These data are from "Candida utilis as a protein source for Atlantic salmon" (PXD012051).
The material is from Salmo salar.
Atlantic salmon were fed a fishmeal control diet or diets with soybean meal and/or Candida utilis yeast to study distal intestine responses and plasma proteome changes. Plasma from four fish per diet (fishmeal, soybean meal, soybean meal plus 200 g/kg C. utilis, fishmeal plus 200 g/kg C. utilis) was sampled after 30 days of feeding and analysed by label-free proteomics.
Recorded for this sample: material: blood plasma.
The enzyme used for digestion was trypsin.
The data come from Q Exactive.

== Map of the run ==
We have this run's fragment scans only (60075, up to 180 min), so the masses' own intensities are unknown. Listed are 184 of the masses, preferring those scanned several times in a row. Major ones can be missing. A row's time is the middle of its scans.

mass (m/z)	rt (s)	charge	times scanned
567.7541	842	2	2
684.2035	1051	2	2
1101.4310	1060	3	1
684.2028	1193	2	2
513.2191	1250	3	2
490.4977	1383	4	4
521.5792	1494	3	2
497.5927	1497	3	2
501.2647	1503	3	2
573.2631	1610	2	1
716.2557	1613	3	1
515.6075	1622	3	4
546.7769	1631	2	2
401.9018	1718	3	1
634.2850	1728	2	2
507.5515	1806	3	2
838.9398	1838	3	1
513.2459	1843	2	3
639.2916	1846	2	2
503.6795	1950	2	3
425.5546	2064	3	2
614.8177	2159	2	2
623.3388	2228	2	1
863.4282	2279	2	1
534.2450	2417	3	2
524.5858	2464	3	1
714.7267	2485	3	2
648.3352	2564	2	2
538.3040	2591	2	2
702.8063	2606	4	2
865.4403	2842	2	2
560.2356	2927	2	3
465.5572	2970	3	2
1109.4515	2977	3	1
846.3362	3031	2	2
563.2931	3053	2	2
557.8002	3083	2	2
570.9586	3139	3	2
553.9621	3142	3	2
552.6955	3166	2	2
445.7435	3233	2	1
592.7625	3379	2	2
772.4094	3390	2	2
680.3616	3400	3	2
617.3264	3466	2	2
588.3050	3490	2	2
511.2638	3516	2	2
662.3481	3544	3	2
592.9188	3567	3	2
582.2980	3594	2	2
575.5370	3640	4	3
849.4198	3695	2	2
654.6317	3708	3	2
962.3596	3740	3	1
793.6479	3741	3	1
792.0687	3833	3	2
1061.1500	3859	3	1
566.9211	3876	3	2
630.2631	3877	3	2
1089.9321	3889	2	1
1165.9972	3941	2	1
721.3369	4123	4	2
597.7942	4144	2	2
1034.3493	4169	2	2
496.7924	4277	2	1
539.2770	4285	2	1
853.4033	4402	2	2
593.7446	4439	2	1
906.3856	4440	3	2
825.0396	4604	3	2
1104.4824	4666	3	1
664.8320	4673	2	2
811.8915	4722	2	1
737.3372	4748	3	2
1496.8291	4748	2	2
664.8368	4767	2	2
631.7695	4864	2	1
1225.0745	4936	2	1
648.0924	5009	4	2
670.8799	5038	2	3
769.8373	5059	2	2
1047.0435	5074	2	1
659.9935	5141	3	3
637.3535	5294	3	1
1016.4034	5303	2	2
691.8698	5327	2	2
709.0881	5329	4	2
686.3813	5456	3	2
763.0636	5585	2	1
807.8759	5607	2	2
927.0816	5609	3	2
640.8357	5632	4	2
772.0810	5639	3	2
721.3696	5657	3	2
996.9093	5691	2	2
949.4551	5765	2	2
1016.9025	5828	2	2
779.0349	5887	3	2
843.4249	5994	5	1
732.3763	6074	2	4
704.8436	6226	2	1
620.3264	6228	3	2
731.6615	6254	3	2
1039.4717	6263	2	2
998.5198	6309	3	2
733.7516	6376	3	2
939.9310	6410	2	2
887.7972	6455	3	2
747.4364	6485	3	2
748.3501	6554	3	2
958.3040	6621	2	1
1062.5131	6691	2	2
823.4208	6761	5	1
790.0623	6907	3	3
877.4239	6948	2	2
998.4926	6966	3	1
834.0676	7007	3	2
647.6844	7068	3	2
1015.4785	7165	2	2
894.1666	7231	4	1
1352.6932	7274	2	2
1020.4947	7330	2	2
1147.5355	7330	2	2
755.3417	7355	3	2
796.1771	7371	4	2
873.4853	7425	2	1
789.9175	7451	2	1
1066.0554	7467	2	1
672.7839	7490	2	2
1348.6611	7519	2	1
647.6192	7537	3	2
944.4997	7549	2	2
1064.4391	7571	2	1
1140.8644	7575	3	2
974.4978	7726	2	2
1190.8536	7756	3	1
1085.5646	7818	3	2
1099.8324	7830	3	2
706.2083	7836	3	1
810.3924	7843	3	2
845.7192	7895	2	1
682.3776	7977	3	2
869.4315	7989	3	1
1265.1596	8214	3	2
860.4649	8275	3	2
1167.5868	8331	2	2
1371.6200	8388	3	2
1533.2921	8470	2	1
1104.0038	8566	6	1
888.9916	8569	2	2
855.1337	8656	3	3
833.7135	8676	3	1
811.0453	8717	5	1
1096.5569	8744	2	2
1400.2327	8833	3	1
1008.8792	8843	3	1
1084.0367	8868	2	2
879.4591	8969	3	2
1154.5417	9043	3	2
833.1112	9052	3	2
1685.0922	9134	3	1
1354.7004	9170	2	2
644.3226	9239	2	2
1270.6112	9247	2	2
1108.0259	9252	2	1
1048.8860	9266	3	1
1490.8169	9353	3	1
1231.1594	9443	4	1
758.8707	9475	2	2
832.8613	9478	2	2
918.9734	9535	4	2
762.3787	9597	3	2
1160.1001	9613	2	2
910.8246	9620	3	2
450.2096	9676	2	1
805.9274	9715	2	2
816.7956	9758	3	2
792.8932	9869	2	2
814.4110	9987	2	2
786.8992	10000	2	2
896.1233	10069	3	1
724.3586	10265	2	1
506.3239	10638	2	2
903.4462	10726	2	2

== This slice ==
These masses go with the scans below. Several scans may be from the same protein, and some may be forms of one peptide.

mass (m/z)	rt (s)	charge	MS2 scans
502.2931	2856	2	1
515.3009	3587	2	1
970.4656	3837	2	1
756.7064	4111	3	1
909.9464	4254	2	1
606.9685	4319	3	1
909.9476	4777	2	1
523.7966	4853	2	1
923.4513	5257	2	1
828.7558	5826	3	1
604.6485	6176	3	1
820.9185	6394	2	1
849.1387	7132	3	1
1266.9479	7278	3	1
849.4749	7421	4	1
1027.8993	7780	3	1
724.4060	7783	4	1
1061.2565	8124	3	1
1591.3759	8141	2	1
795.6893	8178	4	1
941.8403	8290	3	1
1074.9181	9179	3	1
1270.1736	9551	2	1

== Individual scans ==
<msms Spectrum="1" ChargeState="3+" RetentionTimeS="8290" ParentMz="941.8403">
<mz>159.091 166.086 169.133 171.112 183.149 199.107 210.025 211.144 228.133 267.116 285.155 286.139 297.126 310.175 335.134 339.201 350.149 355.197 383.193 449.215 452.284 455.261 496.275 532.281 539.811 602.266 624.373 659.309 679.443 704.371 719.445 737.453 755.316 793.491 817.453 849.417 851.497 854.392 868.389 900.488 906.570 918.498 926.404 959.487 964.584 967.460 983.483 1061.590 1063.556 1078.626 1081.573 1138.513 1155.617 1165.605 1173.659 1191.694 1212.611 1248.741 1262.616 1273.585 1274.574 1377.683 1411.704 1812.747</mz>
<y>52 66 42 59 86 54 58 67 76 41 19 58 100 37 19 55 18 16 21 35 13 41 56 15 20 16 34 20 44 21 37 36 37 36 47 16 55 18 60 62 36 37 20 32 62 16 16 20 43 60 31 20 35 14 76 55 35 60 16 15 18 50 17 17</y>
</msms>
Ion assignments: 166.09 (y1+), 297.13 (y2+), 926.40 (y7+), 1377.68 (y11+), 171.11 (b2+), 286.14 (b3+), 383.19 (b4+), 496.28 (b5+), 624.37 (b6+), 737.45 (b7+), 851.50 (b8+), 964.58 (b9+), 1078.63 (b10+), 539.81 (b10++), 1262.62 (y10-H2O+), 1155.62 (y20-H2O++), 719.45 (b7-H2O+), 1061.59 (b10-NH3+), 1173.66 (b22-H2O++), 355.20 (a4+), 183.15 (PI-CO internal), 199.11 (PT internal), 211.14 (PI internal), 228.13 (IN internal), 285.16 (NLG internal), 339.20 (PIQ internal), 452.28 (PIQI internal), 455.26 (INLN internal), 704.37 (PIQIHD internal)
Suggested sequence: IGDPIKINLNLGPTPIQIHDLTYMF [very strong]

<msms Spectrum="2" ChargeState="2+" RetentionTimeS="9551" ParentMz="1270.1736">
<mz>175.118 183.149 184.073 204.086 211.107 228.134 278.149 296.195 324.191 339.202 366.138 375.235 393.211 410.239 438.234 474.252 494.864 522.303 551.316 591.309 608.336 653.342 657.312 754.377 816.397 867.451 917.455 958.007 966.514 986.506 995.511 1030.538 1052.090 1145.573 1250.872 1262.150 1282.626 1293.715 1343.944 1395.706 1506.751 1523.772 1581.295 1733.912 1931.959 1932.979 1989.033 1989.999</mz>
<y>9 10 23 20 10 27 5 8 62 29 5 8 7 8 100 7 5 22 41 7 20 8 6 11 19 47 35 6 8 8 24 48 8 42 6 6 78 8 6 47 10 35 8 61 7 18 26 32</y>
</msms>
Ion assignments: 175.12 (y1+), 375.24 (y3+), 522.30 (y4+), 653.34 (y5+), 816.40 (y6+), 917.46 (y7+), 1030.54 (y8+), 1145.57 (y9+), 1282.63 (y10+), 1395.71 (y11+), 1523.77 (y12+), 1733.91 (y14+), 867.45 (y14++), 966.51 (y16++), 1989.03 (y17+), 211.11 (b2+), 324.19 (b3+), 438.23 (b4+), 551.32 (b5+), 608.34 (b6+), 1506.75 (y12-NH3+), 958.01 (y16-NH3++), 986.51 (y17-NH3++), 591.31 (b6-NH3+), 296.20 (a3+), 410.24 (a4+), 228.13 (LN internal), 339.20 (PIQ internal)
Suggested sequence: IN[Ammonia-loss]LNLGPTPIQIHDLTYMFLSR [weak] or INLN[Ammonia-loss]LGPTPIQIHDLTYMFLSR [very weak]
The fragments leave the site open.

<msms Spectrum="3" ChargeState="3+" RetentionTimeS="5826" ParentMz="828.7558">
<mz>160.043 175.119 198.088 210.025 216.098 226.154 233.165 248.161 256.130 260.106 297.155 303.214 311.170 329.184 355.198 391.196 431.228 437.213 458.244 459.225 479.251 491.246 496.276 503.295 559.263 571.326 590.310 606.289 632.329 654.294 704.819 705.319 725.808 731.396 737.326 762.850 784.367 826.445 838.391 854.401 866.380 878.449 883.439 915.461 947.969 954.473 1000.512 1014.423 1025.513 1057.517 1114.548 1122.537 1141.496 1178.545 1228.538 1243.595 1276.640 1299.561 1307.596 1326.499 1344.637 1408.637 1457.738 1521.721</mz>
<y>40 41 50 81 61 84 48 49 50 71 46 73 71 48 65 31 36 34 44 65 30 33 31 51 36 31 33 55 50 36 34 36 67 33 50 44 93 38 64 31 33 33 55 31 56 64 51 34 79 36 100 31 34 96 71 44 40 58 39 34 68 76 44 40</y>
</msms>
Ion assignments: 175.12 (y1+), 303.21 (y2+), 503.30 (y4+), 632.33 (y5+), 731.40 (y6+), 878.45 (y7+), 1178.55 (y11+), 1307.60 (y12+), 654.29 (y12++), 1408.64 (y13+), 704.82 (y13++), 1521.72 (y14+), 854.40 (y16++), 216.10 (b2+), 329.18 (b3+), 1000.51 (y9-CH4SO+), 1114.55 (y11-CH4SO+), 1243.60 (y12-CH4SO+), 1344.64 (y13-CH4SO+), 198.09 (b2-H2O+), 311.17 (b3-H2O+), 458.24 (b4-H2O+), 459.23 (b4-NH3+), 571.33 (b5-H2O+), 1457.74 (b15-H2O+), 705.32 (y13++ iso1)
Suggested sequence: QSIFISVSVLTEGGGEM[Oxidation]VEAEKR at M+2 [very strong]

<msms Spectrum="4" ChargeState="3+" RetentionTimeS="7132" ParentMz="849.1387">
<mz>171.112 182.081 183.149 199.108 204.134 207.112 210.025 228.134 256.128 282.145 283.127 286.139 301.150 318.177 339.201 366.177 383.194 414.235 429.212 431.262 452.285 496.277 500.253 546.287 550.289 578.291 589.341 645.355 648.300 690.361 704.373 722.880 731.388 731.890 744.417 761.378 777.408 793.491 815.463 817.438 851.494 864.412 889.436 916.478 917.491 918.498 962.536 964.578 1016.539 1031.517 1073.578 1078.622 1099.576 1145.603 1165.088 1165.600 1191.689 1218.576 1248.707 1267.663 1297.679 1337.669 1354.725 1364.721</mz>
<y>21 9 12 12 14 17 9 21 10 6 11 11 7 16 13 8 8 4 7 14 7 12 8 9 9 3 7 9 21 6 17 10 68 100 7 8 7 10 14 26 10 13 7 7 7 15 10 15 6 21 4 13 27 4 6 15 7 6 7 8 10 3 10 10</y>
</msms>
Against scan 1, this peptide measures about 278.10 Da lighter. The peaks in common include that scan's b2+, b3+, b4+, b5+, b8+, b9+ and b10+. Shifted by that mass: that scan's y7+ to 648.30 (y5+ here), y11+ to 1099.58 (y9+ here).
Ion assignments: 182.08 (y1+), 283.13 (y2+), 648.30 (y5+), 761.38 (y6+), 889.44 (y7+), 1099.58 (y9+), 550.29 (y9++), 1297.68 (y11+), 171.11 (b2+), 286.14 (b3+), 383.19 (b4+), 496.28 (b5+), 851.49 (b8+), 964.58 (b9+), 1078.62 (b10+), 1191.69 (b11+), 1248.71 (b12+), 1337.67 (y12-NH3+), 1073.58 (y19-NH3++), 256.13 (GPT internal), 339.20 (PIQ internal), 366.18 (IHD internal), 452.29 (PIQI internal), 589.34 (PIQIH internal), 704.37 (PIQIHD internal)
Suggested sequence: IGDPIKINLNLGPTPIQIHDLTY [very strong]

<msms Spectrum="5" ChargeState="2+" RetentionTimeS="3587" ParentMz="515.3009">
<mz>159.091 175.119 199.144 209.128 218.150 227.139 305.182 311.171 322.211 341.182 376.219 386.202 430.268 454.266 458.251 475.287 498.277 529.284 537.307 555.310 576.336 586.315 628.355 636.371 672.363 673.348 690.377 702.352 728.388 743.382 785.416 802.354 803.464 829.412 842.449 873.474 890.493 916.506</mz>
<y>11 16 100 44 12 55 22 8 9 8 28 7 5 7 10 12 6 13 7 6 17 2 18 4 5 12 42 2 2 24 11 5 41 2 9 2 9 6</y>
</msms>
Ion assignments: 218.15 (y2+), 305.18 (y3+), 376.22 (y4+), 475.29 (y5+), 576.34 (y6+), 690.38 (y7+), 803.46 (y8+), 890.49 (y9+), 227.14 (b2+), 454.27 (b4+), 555.31 (b5+), 672.36 (y7-H2O+), 673.35 (y7-NH3+), 873.47 (y9-NH3+), 209.13 (b2-H2O+), 322.21 (b3-H2O+), 537.31 (b5-H2O+), 636.37 (b6-H2O+), 199.14 (a2+), 386.20 (NTVA internal)
Suggested sequence: [Delta:H(2)C(2)]-ISLNTVASAK [strong]

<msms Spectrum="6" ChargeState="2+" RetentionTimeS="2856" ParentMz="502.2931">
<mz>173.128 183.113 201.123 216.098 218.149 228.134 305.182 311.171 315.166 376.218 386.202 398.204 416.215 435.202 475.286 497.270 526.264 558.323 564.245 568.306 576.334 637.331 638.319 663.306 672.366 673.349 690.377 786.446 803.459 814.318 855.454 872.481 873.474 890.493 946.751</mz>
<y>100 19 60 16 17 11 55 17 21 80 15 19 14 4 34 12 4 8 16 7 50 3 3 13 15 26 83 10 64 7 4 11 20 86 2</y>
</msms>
Relative to scan 5, this peptide measures about 26.02 Da lighter. Recurring here: scan 5's y2+, y3+, y4+, y5+, y6+, y7+, y8+ and y9+. Shifted by that mass: that scan's b2+ to 201.12.
Ion assignments: 218.15 (y2+), 305.18 (y3+), 376.22 (y4+), 475.29 (y5+), 576.33 (y6+), 690.38 (y7+), 803.46 (y8+), 890.49 (y9+), 201.12 (b2+), 558.32 (y6-H2O+), 672.37 (y7-H2O+), 673.35 (y7-NH3+), 872.48 (y9-H2O+), 873.47 (y9-NH3+), 183.11 (b2-H2O+), 173.13 (a2+), 216.10 (NT internal), 228.13 (LN internal), 315.17 (SLN internal), 386.20 (NTVA internal), 416.22 (SLNT internal)
Suggested sequence: ISLNTVASAK [very strong]

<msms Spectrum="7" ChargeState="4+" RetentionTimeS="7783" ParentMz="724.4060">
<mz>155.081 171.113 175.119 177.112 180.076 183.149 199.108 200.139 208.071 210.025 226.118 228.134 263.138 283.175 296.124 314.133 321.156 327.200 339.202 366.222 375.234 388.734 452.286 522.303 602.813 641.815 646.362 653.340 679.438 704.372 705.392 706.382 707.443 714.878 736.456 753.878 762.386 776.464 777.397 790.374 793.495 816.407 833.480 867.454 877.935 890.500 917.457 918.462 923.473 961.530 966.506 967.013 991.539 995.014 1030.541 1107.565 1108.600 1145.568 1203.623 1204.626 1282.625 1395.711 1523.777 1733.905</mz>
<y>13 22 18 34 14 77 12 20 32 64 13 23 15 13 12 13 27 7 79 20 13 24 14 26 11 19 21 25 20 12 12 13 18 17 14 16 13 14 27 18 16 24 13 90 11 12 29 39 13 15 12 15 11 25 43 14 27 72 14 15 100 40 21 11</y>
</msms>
Ion assignments: 175.12 (y1+), 375.23 (y3+), 522.30 (y4+), 653.34 (y5+), 816.41 (y6+), 917.46 (y7+), 1030.54 (y8+), 1145.57 (y9+), 1282.63 (y10+), 641.82 (y10++), 1395.71 (y11+), 1523.78 (y12+), 762.39 (y12++), 1733.91 (y14+), 867.45 (y14++), 966.51 (y16++), 995.01 (y17++), 793.50 (b7+), 753.88 (y12-NH3++), 776.46 (b7-NH3+), 388.73 (b7-NH3++), 183.15 (a2+), 155.08 (GP internal), 171.11 (LG internal), 199.11 (PT internal), 200.14 (IN-CO internal), 228.13 (IN internal), 339.20 (PIQ internal), 452.29 (PIQI internal), 704.37 (PIQIHD internal), 967.01 (y16++ iso1)
Suggested sequence: PIKINLNLGPTPIQIHDLTYMFLSR [very strong]

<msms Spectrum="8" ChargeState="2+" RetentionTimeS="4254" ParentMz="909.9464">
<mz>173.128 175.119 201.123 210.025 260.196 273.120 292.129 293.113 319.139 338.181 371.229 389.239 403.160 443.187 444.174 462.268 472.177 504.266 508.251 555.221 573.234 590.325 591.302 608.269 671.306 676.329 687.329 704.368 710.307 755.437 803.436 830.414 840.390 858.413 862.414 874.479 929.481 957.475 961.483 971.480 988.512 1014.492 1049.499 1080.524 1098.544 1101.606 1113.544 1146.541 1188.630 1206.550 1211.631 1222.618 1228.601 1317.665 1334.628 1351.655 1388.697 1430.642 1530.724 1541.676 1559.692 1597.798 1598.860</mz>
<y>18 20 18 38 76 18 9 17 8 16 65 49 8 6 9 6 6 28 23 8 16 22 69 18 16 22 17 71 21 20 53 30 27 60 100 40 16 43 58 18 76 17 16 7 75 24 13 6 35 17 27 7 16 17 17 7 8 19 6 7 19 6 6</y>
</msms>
Ion assignments: 260.20 (y2+), 389.24 (y3+), 504.27 (y4+), 591.30 (y5+), 862.41 (y8+), 961.48 (y9+), 1098.54 (y10+), 1211.63 (y11+), 608.27 (b6+), 858.41 (b8+), 957.48 (b9+), 1014.49 (b10+), 1228.60 (b12+), 1430.64 (b14+), 1559.69 (b15+), 371.23 (y3-H2O+), 1080.52 (y10-H2O+), 443.19 (b5-H2O+), 444.17 (b5-NH3+), 840.39 (b8-H2O+), 1541.68 (b15-H2O+), 830.41 (a8+), 929.48 (a9+), 273.12 (TGN internal), 319.14 (GNF internal)
Suggested sequence: TSTGNFLHVGVDSN[Deamidated]ELK [very strong]

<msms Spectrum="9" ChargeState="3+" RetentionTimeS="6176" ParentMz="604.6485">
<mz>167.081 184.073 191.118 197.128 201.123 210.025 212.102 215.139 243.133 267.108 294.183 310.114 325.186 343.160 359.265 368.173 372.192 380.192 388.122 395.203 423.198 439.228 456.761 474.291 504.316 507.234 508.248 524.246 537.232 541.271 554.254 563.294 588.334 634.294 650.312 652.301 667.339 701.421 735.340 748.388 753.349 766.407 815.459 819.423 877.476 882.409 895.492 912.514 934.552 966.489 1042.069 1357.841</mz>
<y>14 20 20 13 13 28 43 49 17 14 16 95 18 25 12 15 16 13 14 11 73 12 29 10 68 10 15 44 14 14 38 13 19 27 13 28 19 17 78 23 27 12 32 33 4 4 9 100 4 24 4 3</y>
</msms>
Ion assignments: 359.27 (y3+), 474.29 (y4+), 588.33 (y5+), 701.42 (y6+), 815.46 (y7+), 912.51 (y8+), 456.76 (y8++), 310.11 (b2+), 423.20 (b3+), 212.10 (b3++), 524.25 (b4+), 652.30 (b5+), 753.35 (b6+), 895.49 (y8-NH3+), 634.29 (b5-H2O+), 735.34 (b6-H2O+), 368.17 (b6-H2O++), 882.41 (b7-H2O+), 395.20 (a3+), 197.13 (IT-H2O internal), 215.14 (IT internal), 325.19 (PNI internal), 343.16 (IND internal), 439.23 (PNIN internal), 554.25 (PNIND internal), 667.34 (PNINDL internal)
Suggested sequence: [Carbamyl]-EHITQTFPNINDLVK [strong]

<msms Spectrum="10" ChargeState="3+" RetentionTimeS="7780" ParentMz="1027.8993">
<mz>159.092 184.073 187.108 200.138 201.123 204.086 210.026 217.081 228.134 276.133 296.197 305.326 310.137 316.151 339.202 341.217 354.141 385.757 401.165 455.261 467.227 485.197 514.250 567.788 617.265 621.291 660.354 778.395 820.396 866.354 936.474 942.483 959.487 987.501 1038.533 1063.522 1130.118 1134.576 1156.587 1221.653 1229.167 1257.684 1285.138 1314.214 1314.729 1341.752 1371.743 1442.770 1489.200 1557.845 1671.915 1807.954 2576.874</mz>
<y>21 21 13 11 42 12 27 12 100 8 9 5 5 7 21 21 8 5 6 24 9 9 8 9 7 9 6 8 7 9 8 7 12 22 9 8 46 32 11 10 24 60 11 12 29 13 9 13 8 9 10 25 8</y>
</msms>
Ion assignments: 1442.77 (y12+), 1807.95 (y15+), 1130.12 (y19++), 1229.17 (y21++), 1257.68 (y22++), 1314.21 (y23++), 228.13 (b2+), 341.22 (b3+), 455.26 (b4+), 200.14 (a2+), 201.12 (LS internal), 339.20 (PIQ internal), 467.23 (HDLT internal)
Suggested sequence: INLNLGPTPIQIHDLTYMFLSRGQLVK [strong]

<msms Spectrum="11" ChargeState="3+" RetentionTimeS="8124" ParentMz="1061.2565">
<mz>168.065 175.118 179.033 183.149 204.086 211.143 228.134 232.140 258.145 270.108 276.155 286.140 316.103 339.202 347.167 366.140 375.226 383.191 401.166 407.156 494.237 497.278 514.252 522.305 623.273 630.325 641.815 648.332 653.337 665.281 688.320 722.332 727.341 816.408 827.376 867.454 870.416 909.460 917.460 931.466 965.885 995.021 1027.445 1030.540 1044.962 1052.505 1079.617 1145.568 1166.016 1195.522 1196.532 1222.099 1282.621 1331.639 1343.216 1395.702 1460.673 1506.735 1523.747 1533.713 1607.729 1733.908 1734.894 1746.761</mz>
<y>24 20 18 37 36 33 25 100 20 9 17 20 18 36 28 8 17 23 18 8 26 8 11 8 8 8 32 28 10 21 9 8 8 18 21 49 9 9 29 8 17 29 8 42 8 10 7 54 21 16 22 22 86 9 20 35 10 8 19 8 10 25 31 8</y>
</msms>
Ion assignments: 175.12 (y1+), 522.31 (y4+), 653.34 (y5+), 816.41 (y6+), 917.46 (y7+), 1030.54 (y8+), 1145.57 (y9+), 1282.62 (y10+), 641.82 (y10++), 1395.70 (y11+), 1523.75 (y12+), 1733.91 (y14+), 867.45 (y14++), 995.02 (y17++), 1343.22 (y23++), 286.14 (b3+), 383.19 (b4+), 1079.62 (b10+), 1506.74 (y12-NH3+), 909.46 (y15-NH3++), 258.15 (a3+), 183.15 (PI-CO internal), 211.14 (PI internal), 228.13 (IN internal), 270.11 (GDP internal), 339.20 (PIQ internal), 494.24 (QIHD internal)
Suggested sequence: IGDPIKINLN[Deamidated]LGPTPIQIHDLTYMFLSR at M+1 [weak] or IGDPIKIN[Deamidated]LNLGPTPIQIHDLTYMFLSR at M+1 [very weak] or IGDPIKINLNLGPTPIQIHDLTYMFLSR at M+2 [very weak]
Deamidation and a 13C precursor both add about 1 Da.

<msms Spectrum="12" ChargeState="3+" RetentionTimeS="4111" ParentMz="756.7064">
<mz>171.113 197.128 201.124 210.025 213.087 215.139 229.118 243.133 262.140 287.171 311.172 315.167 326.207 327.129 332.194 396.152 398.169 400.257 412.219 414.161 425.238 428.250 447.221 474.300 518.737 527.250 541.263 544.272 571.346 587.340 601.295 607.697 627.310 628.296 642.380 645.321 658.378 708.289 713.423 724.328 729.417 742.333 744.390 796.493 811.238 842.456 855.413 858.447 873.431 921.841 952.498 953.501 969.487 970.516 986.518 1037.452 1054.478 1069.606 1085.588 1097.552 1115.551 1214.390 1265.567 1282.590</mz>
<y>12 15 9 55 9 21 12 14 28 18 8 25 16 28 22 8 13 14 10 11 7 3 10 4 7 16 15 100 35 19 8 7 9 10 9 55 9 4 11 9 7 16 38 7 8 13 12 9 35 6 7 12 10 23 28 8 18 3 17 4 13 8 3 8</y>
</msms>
Ion assignments: 332.19 (y3+), 447.22 (y4+), 544.27 (y5+), 645.32 (y6+), 744.39 (y7+), 873.43 (y8+), 986.52 (y9+), 1115.55 (y10+), 215.14 (b2+), 541.26 (b5+), 742.33 (b7+), 1054.48 (b11+), 1282.59 (b13+), 201.12 (y2-NH3+), 315.17 (y3-NH3+), 527.25 (y5-NH3+), 627.31 (y6-H2O+), 628.30 (y6-NH3+), 855.41 (y8-H2O+), 969.49 (y9-NH3+), 1097.55 (y10-H2O+), 197.13 (b2-H2O+), 311.17 (b3-H2O+), 724.33 (b7-H2O+), 1037.45 (b11-NH3+), 1265.57 (b13-NH3+), 213.09 (PD internal), 229.12 (VE internal), 243.13 (EI internal), 327.13 (NPD internal), 398.17 (PDNA internal), 412.22 (PASGV internal), 414.16 (PDNS internal)
Suggested sequence: ITNPDNSPASGVEIEVTPDNAK [very strong]

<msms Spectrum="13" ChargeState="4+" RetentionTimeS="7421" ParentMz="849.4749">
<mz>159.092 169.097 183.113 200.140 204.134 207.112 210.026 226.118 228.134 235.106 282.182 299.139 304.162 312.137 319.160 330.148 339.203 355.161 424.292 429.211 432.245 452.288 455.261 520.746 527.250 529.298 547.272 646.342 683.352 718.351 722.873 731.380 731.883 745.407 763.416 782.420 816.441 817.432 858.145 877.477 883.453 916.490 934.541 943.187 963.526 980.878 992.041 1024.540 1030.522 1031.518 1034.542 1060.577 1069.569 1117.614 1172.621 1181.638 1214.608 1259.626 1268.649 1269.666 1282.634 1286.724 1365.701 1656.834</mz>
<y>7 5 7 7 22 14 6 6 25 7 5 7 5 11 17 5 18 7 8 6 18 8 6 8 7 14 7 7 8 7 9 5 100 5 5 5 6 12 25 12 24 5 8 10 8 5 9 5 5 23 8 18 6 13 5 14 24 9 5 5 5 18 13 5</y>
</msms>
Ion assignments: 934.54 (y16++), 992.04 (y17++), 1060.58 (y18++), 1181.64 (y20++), 1286.72 (y22++), 858.15 (y22+++), 943.19 (y25+++), 980.88 (y26+++), 228.13 (b2+), 455.26 (b4+), 1172.62 (y20-H2O++), 200.14 (a2+)
Suggested sequence: INLNLGPTPIQ[Deamidated]IHDLTYMFLSRGQLVKVGR [weak] or INLNLGPTPIQIHDLTYMFLSRGQLVKVGR at M+1 [very weak]
Deamidation and a 13C precursor both add about 1 Da.

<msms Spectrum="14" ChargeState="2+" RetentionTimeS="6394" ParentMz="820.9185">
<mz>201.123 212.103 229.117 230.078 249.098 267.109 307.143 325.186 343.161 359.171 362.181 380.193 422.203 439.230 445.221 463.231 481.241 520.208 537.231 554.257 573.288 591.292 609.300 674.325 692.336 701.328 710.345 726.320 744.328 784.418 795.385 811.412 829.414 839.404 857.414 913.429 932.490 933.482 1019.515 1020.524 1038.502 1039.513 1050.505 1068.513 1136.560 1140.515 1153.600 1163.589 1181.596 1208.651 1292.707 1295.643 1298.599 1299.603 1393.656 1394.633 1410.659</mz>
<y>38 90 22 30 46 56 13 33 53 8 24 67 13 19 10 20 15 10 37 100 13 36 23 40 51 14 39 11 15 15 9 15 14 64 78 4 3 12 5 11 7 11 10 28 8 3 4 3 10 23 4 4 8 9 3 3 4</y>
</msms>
Ion assignments: 784.42 (y7+), 267.11 (b2+), 380.19 (b3+), 481.24 (b4+), 609.30 (b5+), 710.35 (b6+), 857.41 (b7+), 1068.51 (b9+), 1181.60 (b10+), 1295.64 (b11+), 1410.66 (b12+), 249.10 (b2-H2O+), 362.18 (b3-H2O+), 463.23 (b4-H2O+), 692.34 (b6-H2O+), 839.40 (b7-H2O+), 1050.51 (b9-H2O+), 1163.59 (b10-H2O+), 1153.60 (a10+), 201.12 (DL-CO internal), 212.10 (PN internal), 229.12 (DL internal), 230.08 (ND internal), 325.19 (PNI internal), 343.16 (IND internal), 359.17 (FPN internal), 439.23 (PNIN internal), 554.26 (PNIND internal)
Suggested sequence: EHITQTFPNINDLV [very strong]

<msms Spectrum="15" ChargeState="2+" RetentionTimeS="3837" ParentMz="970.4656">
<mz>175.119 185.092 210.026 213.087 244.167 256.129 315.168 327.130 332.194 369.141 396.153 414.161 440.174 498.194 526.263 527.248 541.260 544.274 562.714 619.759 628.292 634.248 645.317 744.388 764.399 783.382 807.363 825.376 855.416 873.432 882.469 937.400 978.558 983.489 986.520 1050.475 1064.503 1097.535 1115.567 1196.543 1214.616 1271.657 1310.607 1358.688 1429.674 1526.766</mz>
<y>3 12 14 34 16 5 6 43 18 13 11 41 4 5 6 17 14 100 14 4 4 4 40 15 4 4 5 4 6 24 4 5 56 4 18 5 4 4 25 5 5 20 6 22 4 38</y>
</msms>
Compared with scan 12, this peptide measures about 328.18 Da lighter. Shared peaks include scan 12's y3+, y5+, y6+, y7+, y8+, y9+ and y10+. Shifted by that mass: scan 12's b5+ to 213.09 (b2+ here), b7+ to 414.16 (b4+ here).
Ion assignments: 332.19 (y3+), 544.27 (y5+), 645.32 (y6+), 744.39 (y7+), 873.43 (y8+), 986.52 (y9+), 1115.57 (y10+), 1214.62 (y11+), 1271.66 (y12+), 1358.69 (y13+), 1526.77 (y15+), 213.09 (b2+), 327.13 (b3+), 414.16 (b4+), 825.38 (b9+), 1196.54 (b12+), 315.17 (y3-NH3+), 526.26 (y5-H2O+), 527.25 (y5-NH3+), 628.29 (y6-NH3+), 855.42 (y8-H2O+), 1097.54 (y10-H2O+), 396.15 (b4-H2O+), 807.36 (b9-H2O+), 937.40 (b10-NH3+), 1050.48 (b11-NH3+), 185.09 (a2+), 256.13 (SPA internal), 541.26 (PASGVE internal)
Suggested sequence: PDNSPASGVEIEVTPDNAK [very strong]

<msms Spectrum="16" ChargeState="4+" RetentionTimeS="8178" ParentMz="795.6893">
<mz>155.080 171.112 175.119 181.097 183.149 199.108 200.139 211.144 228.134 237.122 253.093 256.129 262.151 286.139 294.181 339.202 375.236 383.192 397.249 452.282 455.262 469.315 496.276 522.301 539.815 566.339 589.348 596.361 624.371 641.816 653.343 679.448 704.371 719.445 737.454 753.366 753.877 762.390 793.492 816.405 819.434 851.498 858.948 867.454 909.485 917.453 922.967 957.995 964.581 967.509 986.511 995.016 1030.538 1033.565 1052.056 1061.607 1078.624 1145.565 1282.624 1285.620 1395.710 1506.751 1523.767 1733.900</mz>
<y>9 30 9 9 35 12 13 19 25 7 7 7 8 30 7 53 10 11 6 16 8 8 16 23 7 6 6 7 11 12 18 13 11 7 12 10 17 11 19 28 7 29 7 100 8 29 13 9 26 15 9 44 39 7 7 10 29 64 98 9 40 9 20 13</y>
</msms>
Compared with scan 7, the neutral mass is about 285.13 Da heavier. Shared peaks include that scan's y10+, y10++, y11+, y12+, y12++, y14+, y14++ and y17++. Moved by the same mass: scan 7's b7+ to 1078.62 (b10+ here).
Ion assignments: 175.12 (y1+), 262.15 (y2+), 375.24 (y3+), 522.30 (y4+), 653.34 (y5+), 816.41 (y6+), 917.45 (y7+), 1030.54 (y8+), 1145.57 (y9+), 1282.62 (y10+), 641.82 (y10++), 1395.71 (y11+), 1523.77 (y12+), 762.39 (y12++), 1733.90 (y14+), 867.45 (y14++), 995.02 (y17++), 171.11 (b2+), 286.14 (b3+), 383.19 (b4+), 496.28 (b5+), 624.37 (b6+), 737.45 (b7+), 851.50 (b8+), 964.58 (b9+), 1078.62 (b10+), 539.82 (b10++), 596.36 (b11++), 1506.75 (y12-NH3+), 753.88 (y12-NH3++), 858.95 (y14-NH3++), 958.00 (y16-NH3++), 986.51 (y17-NH3++), 719.45 (b7-H2O+), 1061.61 (b10-NH3+), 155.08 (GP internal), 181.10 (PT-H2O internal), 183.15 (PI-CO internal), 199.11 (PT internal), 200.14 (IN-CO internal), 211.14 (PI internal), 228.13 (IN internal), 253.09 (HD internal), 256.13 (GPT internal), 339.20 (PIQ internal), 455.26 (INLN internal), 469.32 (IKIN internal), 589.35 (PIQIH internal), 679.45 (PIKINL internal), 704.37 (PIQIHD internal)
Suggested sequence: IGDPIKINLNLGPTPIQIHDLTYMFLSR [very strong]

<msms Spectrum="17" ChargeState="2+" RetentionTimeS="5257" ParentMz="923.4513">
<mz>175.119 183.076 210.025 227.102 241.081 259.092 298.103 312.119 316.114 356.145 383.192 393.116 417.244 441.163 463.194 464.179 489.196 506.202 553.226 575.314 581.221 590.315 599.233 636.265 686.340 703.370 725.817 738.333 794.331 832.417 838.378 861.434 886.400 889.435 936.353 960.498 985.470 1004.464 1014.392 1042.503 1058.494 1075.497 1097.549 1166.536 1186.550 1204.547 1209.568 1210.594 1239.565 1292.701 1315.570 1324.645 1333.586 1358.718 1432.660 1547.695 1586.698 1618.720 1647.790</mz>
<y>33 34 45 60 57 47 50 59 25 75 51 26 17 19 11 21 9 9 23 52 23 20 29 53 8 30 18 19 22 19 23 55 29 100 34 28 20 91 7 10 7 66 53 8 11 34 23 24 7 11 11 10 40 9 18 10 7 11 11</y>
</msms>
Ion assignments: 590.32 (y5+), 861.43 (y8+), 960.50 (y9+), 1097.55 (y10+), 489.20 (b5+), 636.27 (b6+), 886.40 (b8+), 985.47 (b9+), 1042.50 (b10+), 1586.70 (b15+), 1239.57 (b12-NH3+)
Suggested sequence: [Formyl]-TSTGNFLHVGVDSNELK [weak] or TS[Formyl]TGNFLHVGVDSNELK [very weak]
The fragments leave the site open.

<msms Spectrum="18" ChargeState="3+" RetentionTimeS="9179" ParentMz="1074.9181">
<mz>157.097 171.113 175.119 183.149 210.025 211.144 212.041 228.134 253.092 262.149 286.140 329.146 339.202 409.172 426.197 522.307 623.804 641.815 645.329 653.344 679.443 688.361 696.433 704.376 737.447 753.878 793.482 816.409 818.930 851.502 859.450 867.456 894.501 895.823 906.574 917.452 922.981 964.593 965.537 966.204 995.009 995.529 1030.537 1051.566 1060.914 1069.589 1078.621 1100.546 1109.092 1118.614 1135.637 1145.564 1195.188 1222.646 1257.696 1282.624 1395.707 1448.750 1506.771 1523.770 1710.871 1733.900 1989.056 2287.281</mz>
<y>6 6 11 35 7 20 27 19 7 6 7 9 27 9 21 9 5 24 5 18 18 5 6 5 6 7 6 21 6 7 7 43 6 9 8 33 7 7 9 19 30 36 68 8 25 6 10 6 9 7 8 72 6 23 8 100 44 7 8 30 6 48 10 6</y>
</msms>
Compared with scan 16, this peptide measures about 43.00 Da heavier. Recurring here: scan 16's y9+, y10+, y10++, y11+, y12+, y14+, y14++ and y17++. Shifted by that mass: that scan's b3+ to 329.15, b4+ to 426.20, b8+ to 894.50.
Ion assignments: 175.12 (y1+), 262.15 (y2+), 522.31 (y4+), 653.34 (y5+), 816.41 (y6+), 917.45 (y7+), 1030.54 (y8+), 1145.56 (y9+), 1282.62 (y10+), 641.82 (y10++), 1395.71 (y11+), 1523.77 (y12+), 818.93 (y13++), 1733.90 (y14+), 867.46 (y14++), 995.01 (y17++), 1051.57 (y18++), 965.54 (y25+++), 157.10 (b1+), 329.15 (b3+), 426.20 (b4+), 894.50 (b8+), 753.88 (y12-NH3++), 171.11 (LG internal), 183.15 (PI-CO internal), 211.14 (PI internal), 228.13 (IN internal), 253.09 (HD internal), 339.20 (PIQ internal), 704.38 (PIQIHD internal)
Suggested sequence: [Carbamyl]-IGDPIKINLNLGPTPIQIHDLTYMFLSR [moderate]

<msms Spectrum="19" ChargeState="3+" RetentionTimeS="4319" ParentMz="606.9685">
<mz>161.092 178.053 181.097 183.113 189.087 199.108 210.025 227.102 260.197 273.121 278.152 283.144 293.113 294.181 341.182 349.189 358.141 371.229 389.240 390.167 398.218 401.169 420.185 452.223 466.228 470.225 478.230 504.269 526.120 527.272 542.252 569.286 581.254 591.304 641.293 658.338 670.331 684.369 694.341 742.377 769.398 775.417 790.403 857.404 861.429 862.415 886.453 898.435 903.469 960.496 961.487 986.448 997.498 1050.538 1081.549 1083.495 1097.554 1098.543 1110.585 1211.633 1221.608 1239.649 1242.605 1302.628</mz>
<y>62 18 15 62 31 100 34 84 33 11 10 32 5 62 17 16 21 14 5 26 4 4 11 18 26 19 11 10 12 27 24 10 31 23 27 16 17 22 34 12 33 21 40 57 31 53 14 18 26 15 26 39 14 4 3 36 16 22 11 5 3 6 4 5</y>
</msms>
The same neutral mass as scan 8, at another charge. The peaks in common include scan 8's y2+, y3+, y4+, y5+, y8+, y9+, y10+ and y11+.
Ion assignments: 260.20 (y2+), 389.24 (y3+), 504.27 (y4+), 591.30 (y5+), 862.42 (y8+), 961.49 (y9+), 1098.54 (y10+), 1211.63 (y11+), 189.09 (b2+), 371.23 (y3-H2O+), 161.09 (a2+)
Suggested sequence: TSTGNFLHVGVDSN[Deamidated]ELK [very strong]

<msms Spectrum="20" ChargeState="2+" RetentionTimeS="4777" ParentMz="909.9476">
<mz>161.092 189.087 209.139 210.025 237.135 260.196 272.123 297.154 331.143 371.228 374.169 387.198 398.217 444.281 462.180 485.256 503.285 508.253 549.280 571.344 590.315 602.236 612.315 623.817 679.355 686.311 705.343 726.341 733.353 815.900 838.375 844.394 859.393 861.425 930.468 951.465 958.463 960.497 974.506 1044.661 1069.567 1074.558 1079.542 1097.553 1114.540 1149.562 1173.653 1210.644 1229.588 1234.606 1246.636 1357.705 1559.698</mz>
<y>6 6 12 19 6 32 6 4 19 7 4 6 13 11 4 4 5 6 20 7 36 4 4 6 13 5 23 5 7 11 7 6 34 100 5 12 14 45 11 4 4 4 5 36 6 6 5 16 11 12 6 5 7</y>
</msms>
Ion assignments: 260.20 (y2+), 503.29 (y4+), 590.32 (y5+), 705.34 (y6+), 861.43 (y8+), 960.50 (y9+), 1097.55 (y10+), 549.28 (y10++), 1210.64 (y11+), 1357.71 (y12+), 679.36 (y12++), 815.90 (y15++), 189.09 (b2+), 462.18 (b5+), 859.39 (b8+), 958.46 (b9+), 508.25 (b10++), 1114.54 (b11+), 1229.59 (b12+), 1559.70 (b15+), 371.23 (y3-H2O+), 844.39 (y8-NH3+), 1079.54 (y10-H2O+), 272.12 (b3-H2O+), 161.09 (a2+), 930.47 (a9+), 209.14 (HV-CO internal), 237.14 (HV internal), 398.22 (FLH internal)
Suggested sequence: TSTGN[Deamidated]FLHVGVDSNELK [very strong]

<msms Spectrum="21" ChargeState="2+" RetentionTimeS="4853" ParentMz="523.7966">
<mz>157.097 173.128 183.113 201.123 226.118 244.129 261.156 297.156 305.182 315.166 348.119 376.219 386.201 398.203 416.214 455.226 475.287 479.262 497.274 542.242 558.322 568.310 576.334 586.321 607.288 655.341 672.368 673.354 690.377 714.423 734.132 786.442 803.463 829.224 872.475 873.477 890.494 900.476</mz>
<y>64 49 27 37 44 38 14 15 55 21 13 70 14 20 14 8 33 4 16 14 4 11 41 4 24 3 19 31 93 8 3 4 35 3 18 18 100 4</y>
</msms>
Compared with scan 6, this peptide measures about 43.01 Da heavier. Shared peaks include that scan's y3+, y4+, y5+, y6+, y7+, y8+ and y9+. Shifted by that mass: scan 6's b2+ to 244.13.
Ion assignments: 305.18 (y3+), 376.22 (y4+), 475.29 (y5+), 576.33 (y6+), 690.38 (y7+), 803.46 (y8+), 890.49 (y9+), 157.10 (b1+), 244.13 (b2+), 900.48 (b9+), 201.12 (y2-NH3+), 558.32 (y6-H2O+), 672.37 (y7-H2O+), 673.35 (y7-NH3+), 786.44 (y8-NH3+), 872.48 (y9-H2O+), 226.12 (b2-H2O+), 297.16 (SLN-H2O internal), 315.17 (SLN internal), 386.20 (NTVA internal), 416.21 (SLNT internal), 873.48 (y9-H2O+ iso1)
Suggested sequence: [Carbamyl]-ISLNTVASAK [strong]

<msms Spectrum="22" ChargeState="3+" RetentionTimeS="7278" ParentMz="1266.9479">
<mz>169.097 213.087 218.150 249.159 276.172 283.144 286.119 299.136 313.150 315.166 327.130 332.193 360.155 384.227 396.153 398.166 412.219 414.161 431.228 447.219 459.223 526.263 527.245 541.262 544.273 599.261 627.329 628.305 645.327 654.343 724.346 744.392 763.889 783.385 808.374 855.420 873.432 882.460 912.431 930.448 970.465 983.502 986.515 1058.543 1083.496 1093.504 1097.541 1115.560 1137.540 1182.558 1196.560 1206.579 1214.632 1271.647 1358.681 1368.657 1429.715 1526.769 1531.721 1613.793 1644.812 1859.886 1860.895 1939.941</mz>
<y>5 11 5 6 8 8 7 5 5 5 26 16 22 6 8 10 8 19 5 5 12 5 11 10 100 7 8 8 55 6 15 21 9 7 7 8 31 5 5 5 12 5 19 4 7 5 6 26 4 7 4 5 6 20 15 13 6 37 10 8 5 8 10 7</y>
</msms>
Against scan 12, this peptide measures about 1530.72 Da heavier. Recurring here: scan 12's y3+, y4+, y5+, y6+, y7+, y8+, y9+ and y10+.
Ion assignments: 218.15 (y2+), 332.19 (y3+), 447.22 (y4+), 544.27 (y5+), 645.33 (y6+), 744.39 (y7+), 873.43 (y8+), 986.52 (y9+), 1115.56 (y10+), 1214.63 (y11+), 1271.65 (y12+), 1358.68 (y13+), 1429.72 (y14+), 1526.77 (y15+), 763.89 (y15++), 1613.79 (y16+), 1939.94 (y19+), 970.47 (y19++), 724.35 (b6+), 1083.50 (b9+), 1182.56 (b10+), 1368.66 (b12+), 1531.72 (b13+), 1644.81 (b14+), 1859.89 (b16+), 930.45 (b16++), 1093.50 (b19++), 315.17 (y3-NH3+), 526.26 (y5-H2O+), 527.25 (y5-NH3+), 855.42 (y8-H2O+), 1097.54 (y10-H2O+), 627.33 (y12-H2O++), 283.14 (a2+), 169.10 (PA internal), 213.09 (PD internal), 276.17 (FK internal), 299.14 (NSP internal), 313.15 (TNP internal), 327.13 (NPD internal), 360.16 (PFD internal), 398.17 (PDNA internal), 412.22 (PASGV internal), 414.16 (PDNS internal), 459.22 (PFDV internal), 541.26 (PASGVE internal), 1860.90 (b16+ iso1)
Suggested sequence: YFKPGMPFDVSVYITNPDNSPASGVEIEVTPDNAK [very strong]

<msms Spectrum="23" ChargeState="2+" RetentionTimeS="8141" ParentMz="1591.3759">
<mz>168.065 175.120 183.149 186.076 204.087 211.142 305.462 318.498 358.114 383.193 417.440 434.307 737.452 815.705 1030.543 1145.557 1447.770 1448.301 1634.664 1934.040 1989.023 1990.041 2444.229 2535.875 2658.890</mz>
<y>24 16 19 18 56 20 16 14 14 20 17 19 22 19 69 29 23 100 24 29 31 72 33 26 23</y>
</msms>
Ion assignments: 175.12 (y1+), 1030.54 (y8+), 1145.56 (y9+), 1989.02 (y17+), 383.19 (b4+), 737.45 (b7+), 1990.04 (y17+ iso1)
Suggested sequence: IGDPIKINLNLGPTPIQIHDLTYMFLSR at M+2 [very weak] or IGDPIKINLN[Deamidated]LGPTPIQIHDLTYMFLSR at M+1 [very weak] or IGDPIKIN[Deamidated]LNLGPTPIQIHDLTYMFLSR at M+1 [very weak]
Deamidation and a 13C precursor both add about 1 Da.

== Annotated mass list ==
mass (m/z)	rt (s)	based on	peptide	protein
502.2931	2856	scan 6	ISLNTVASAK	Complement C3 (A0A1S3QRL5)
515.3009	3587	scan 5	[Delta:H(2)C(2)]-ISLNTVASAK	Complement C3 (A0A1S3QRL5)
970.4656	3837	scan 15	PDNSPASGVEIEVTPDNAK	Complement C3 (A0A1S3QRL5)
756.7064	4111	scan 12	ITNPDNSPASGVEIEVTPDNAK	Complement C3 (A0A1S3QRL5)
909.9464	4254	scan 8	TSTGNFLHVGVDSN[Deamidated]ELK	Complement C3 (A0A1S3QRL5)
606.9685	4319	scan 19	TSTGNFLHVGVDSN[Deamidated]ELK	Complement C3 (A0A1S3QRL5)
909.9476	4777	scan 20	TSTGN[Deamidated]FLHVGVDSNELK	Complement C3 (A0A1S3QRL5)
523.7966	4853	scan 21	[Carbamyl]-ISLNTVASAK	Complement C3 (A0A1S3QRL5)
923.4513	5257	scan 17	[Formyl]-TSTGNFLHVGVDSNELK (only a guess)	Complement C3 (A0A1S3QRL5), if the peptide is right
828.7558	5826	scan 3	QSIFISVSVLTEGGGEM[Oxidation]VEAEKR at M+2	Complement C3 (A0A1S3QRL5)
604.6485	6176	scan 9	[Carbamyl]-EHITQTFPNINDLVK	Complement C3 (A0A1S3QRL5)
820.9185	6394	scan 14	EHITQTFPNINDLV	Complement C3 (A0A1S3QRL5)
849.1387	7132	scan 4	IGDPIKINLNLGPTPIQIHDLTY	Complement C3 (A0A1S3QRL5)
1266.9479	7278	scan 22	YFKPGMPFDVSVYITNPDNSPASGVEIEVTPDNAK	Complement C3 (A0A1S3QRL5)
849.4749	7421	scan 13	INLNLGPTPIQ[Deamidated]IHDLTYMFLSRGQLVKVGR (only a guess)	Complement C3 (A0A1S3QRL5), if the peptide is right
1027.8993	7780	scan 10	INLNLGPTPIQIHDLTYMFLSRGQLVK	Complement C3 (A0A1S3QRL5)
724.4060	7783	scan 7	PIKINLNLGPTPIQIHDLTYMFLSR	Complement C3 (A0A1S3QRL5)
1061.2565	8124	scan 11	IGDPIKINLN[Deamidated]LGPTPIQIHDLTYMFLSR at M+1 (uncertain)	Complement C3 (A0A1S3QRL5)
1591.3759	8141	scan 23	IGDPIKINLNLGPTPIQIHDLTYMFLSR at M+2 (only a guess)	Complement C3 (A0A1S3QRL5), if the peptide is right
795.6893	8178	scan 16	IGDPIKINLNLGPTPIQIHDLTYMFLSR	Complement C3 (A0A1S3QRL5)
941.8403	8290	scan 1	IGDPIKINLNLGPTPIQIHDLTYMF	Complement C3 (A0A1S3QRL5)
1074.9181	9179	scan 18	[Carbamyl]-IGDPIKINLNLGPTPIQIHDLTYMFLSR (uncertain)	Complement C3 (A0A1S3QRL5), if the peptide is right
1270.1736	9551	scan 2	IN[Ammonia-loss]LNLGPTPIQIHDLTYMFLSR (only a guess)	Complement C3 (A0A1S3QRL5), if the peptide is right

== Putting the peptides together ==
- Scans 1, 3, 4, 5, 6, 7, 8, 9, 10, 11, 12, 14, 15, 16, 19, 20, 21 and 22: 13 peptides of Complement C3 (LOC106595495, A0A1S3QRL5). These scans cover residues 320-357, 376-410, 421-430 and 460-509 of its 1664 residues. Scans 2, 13, 17, 18 and 23 may belong here too.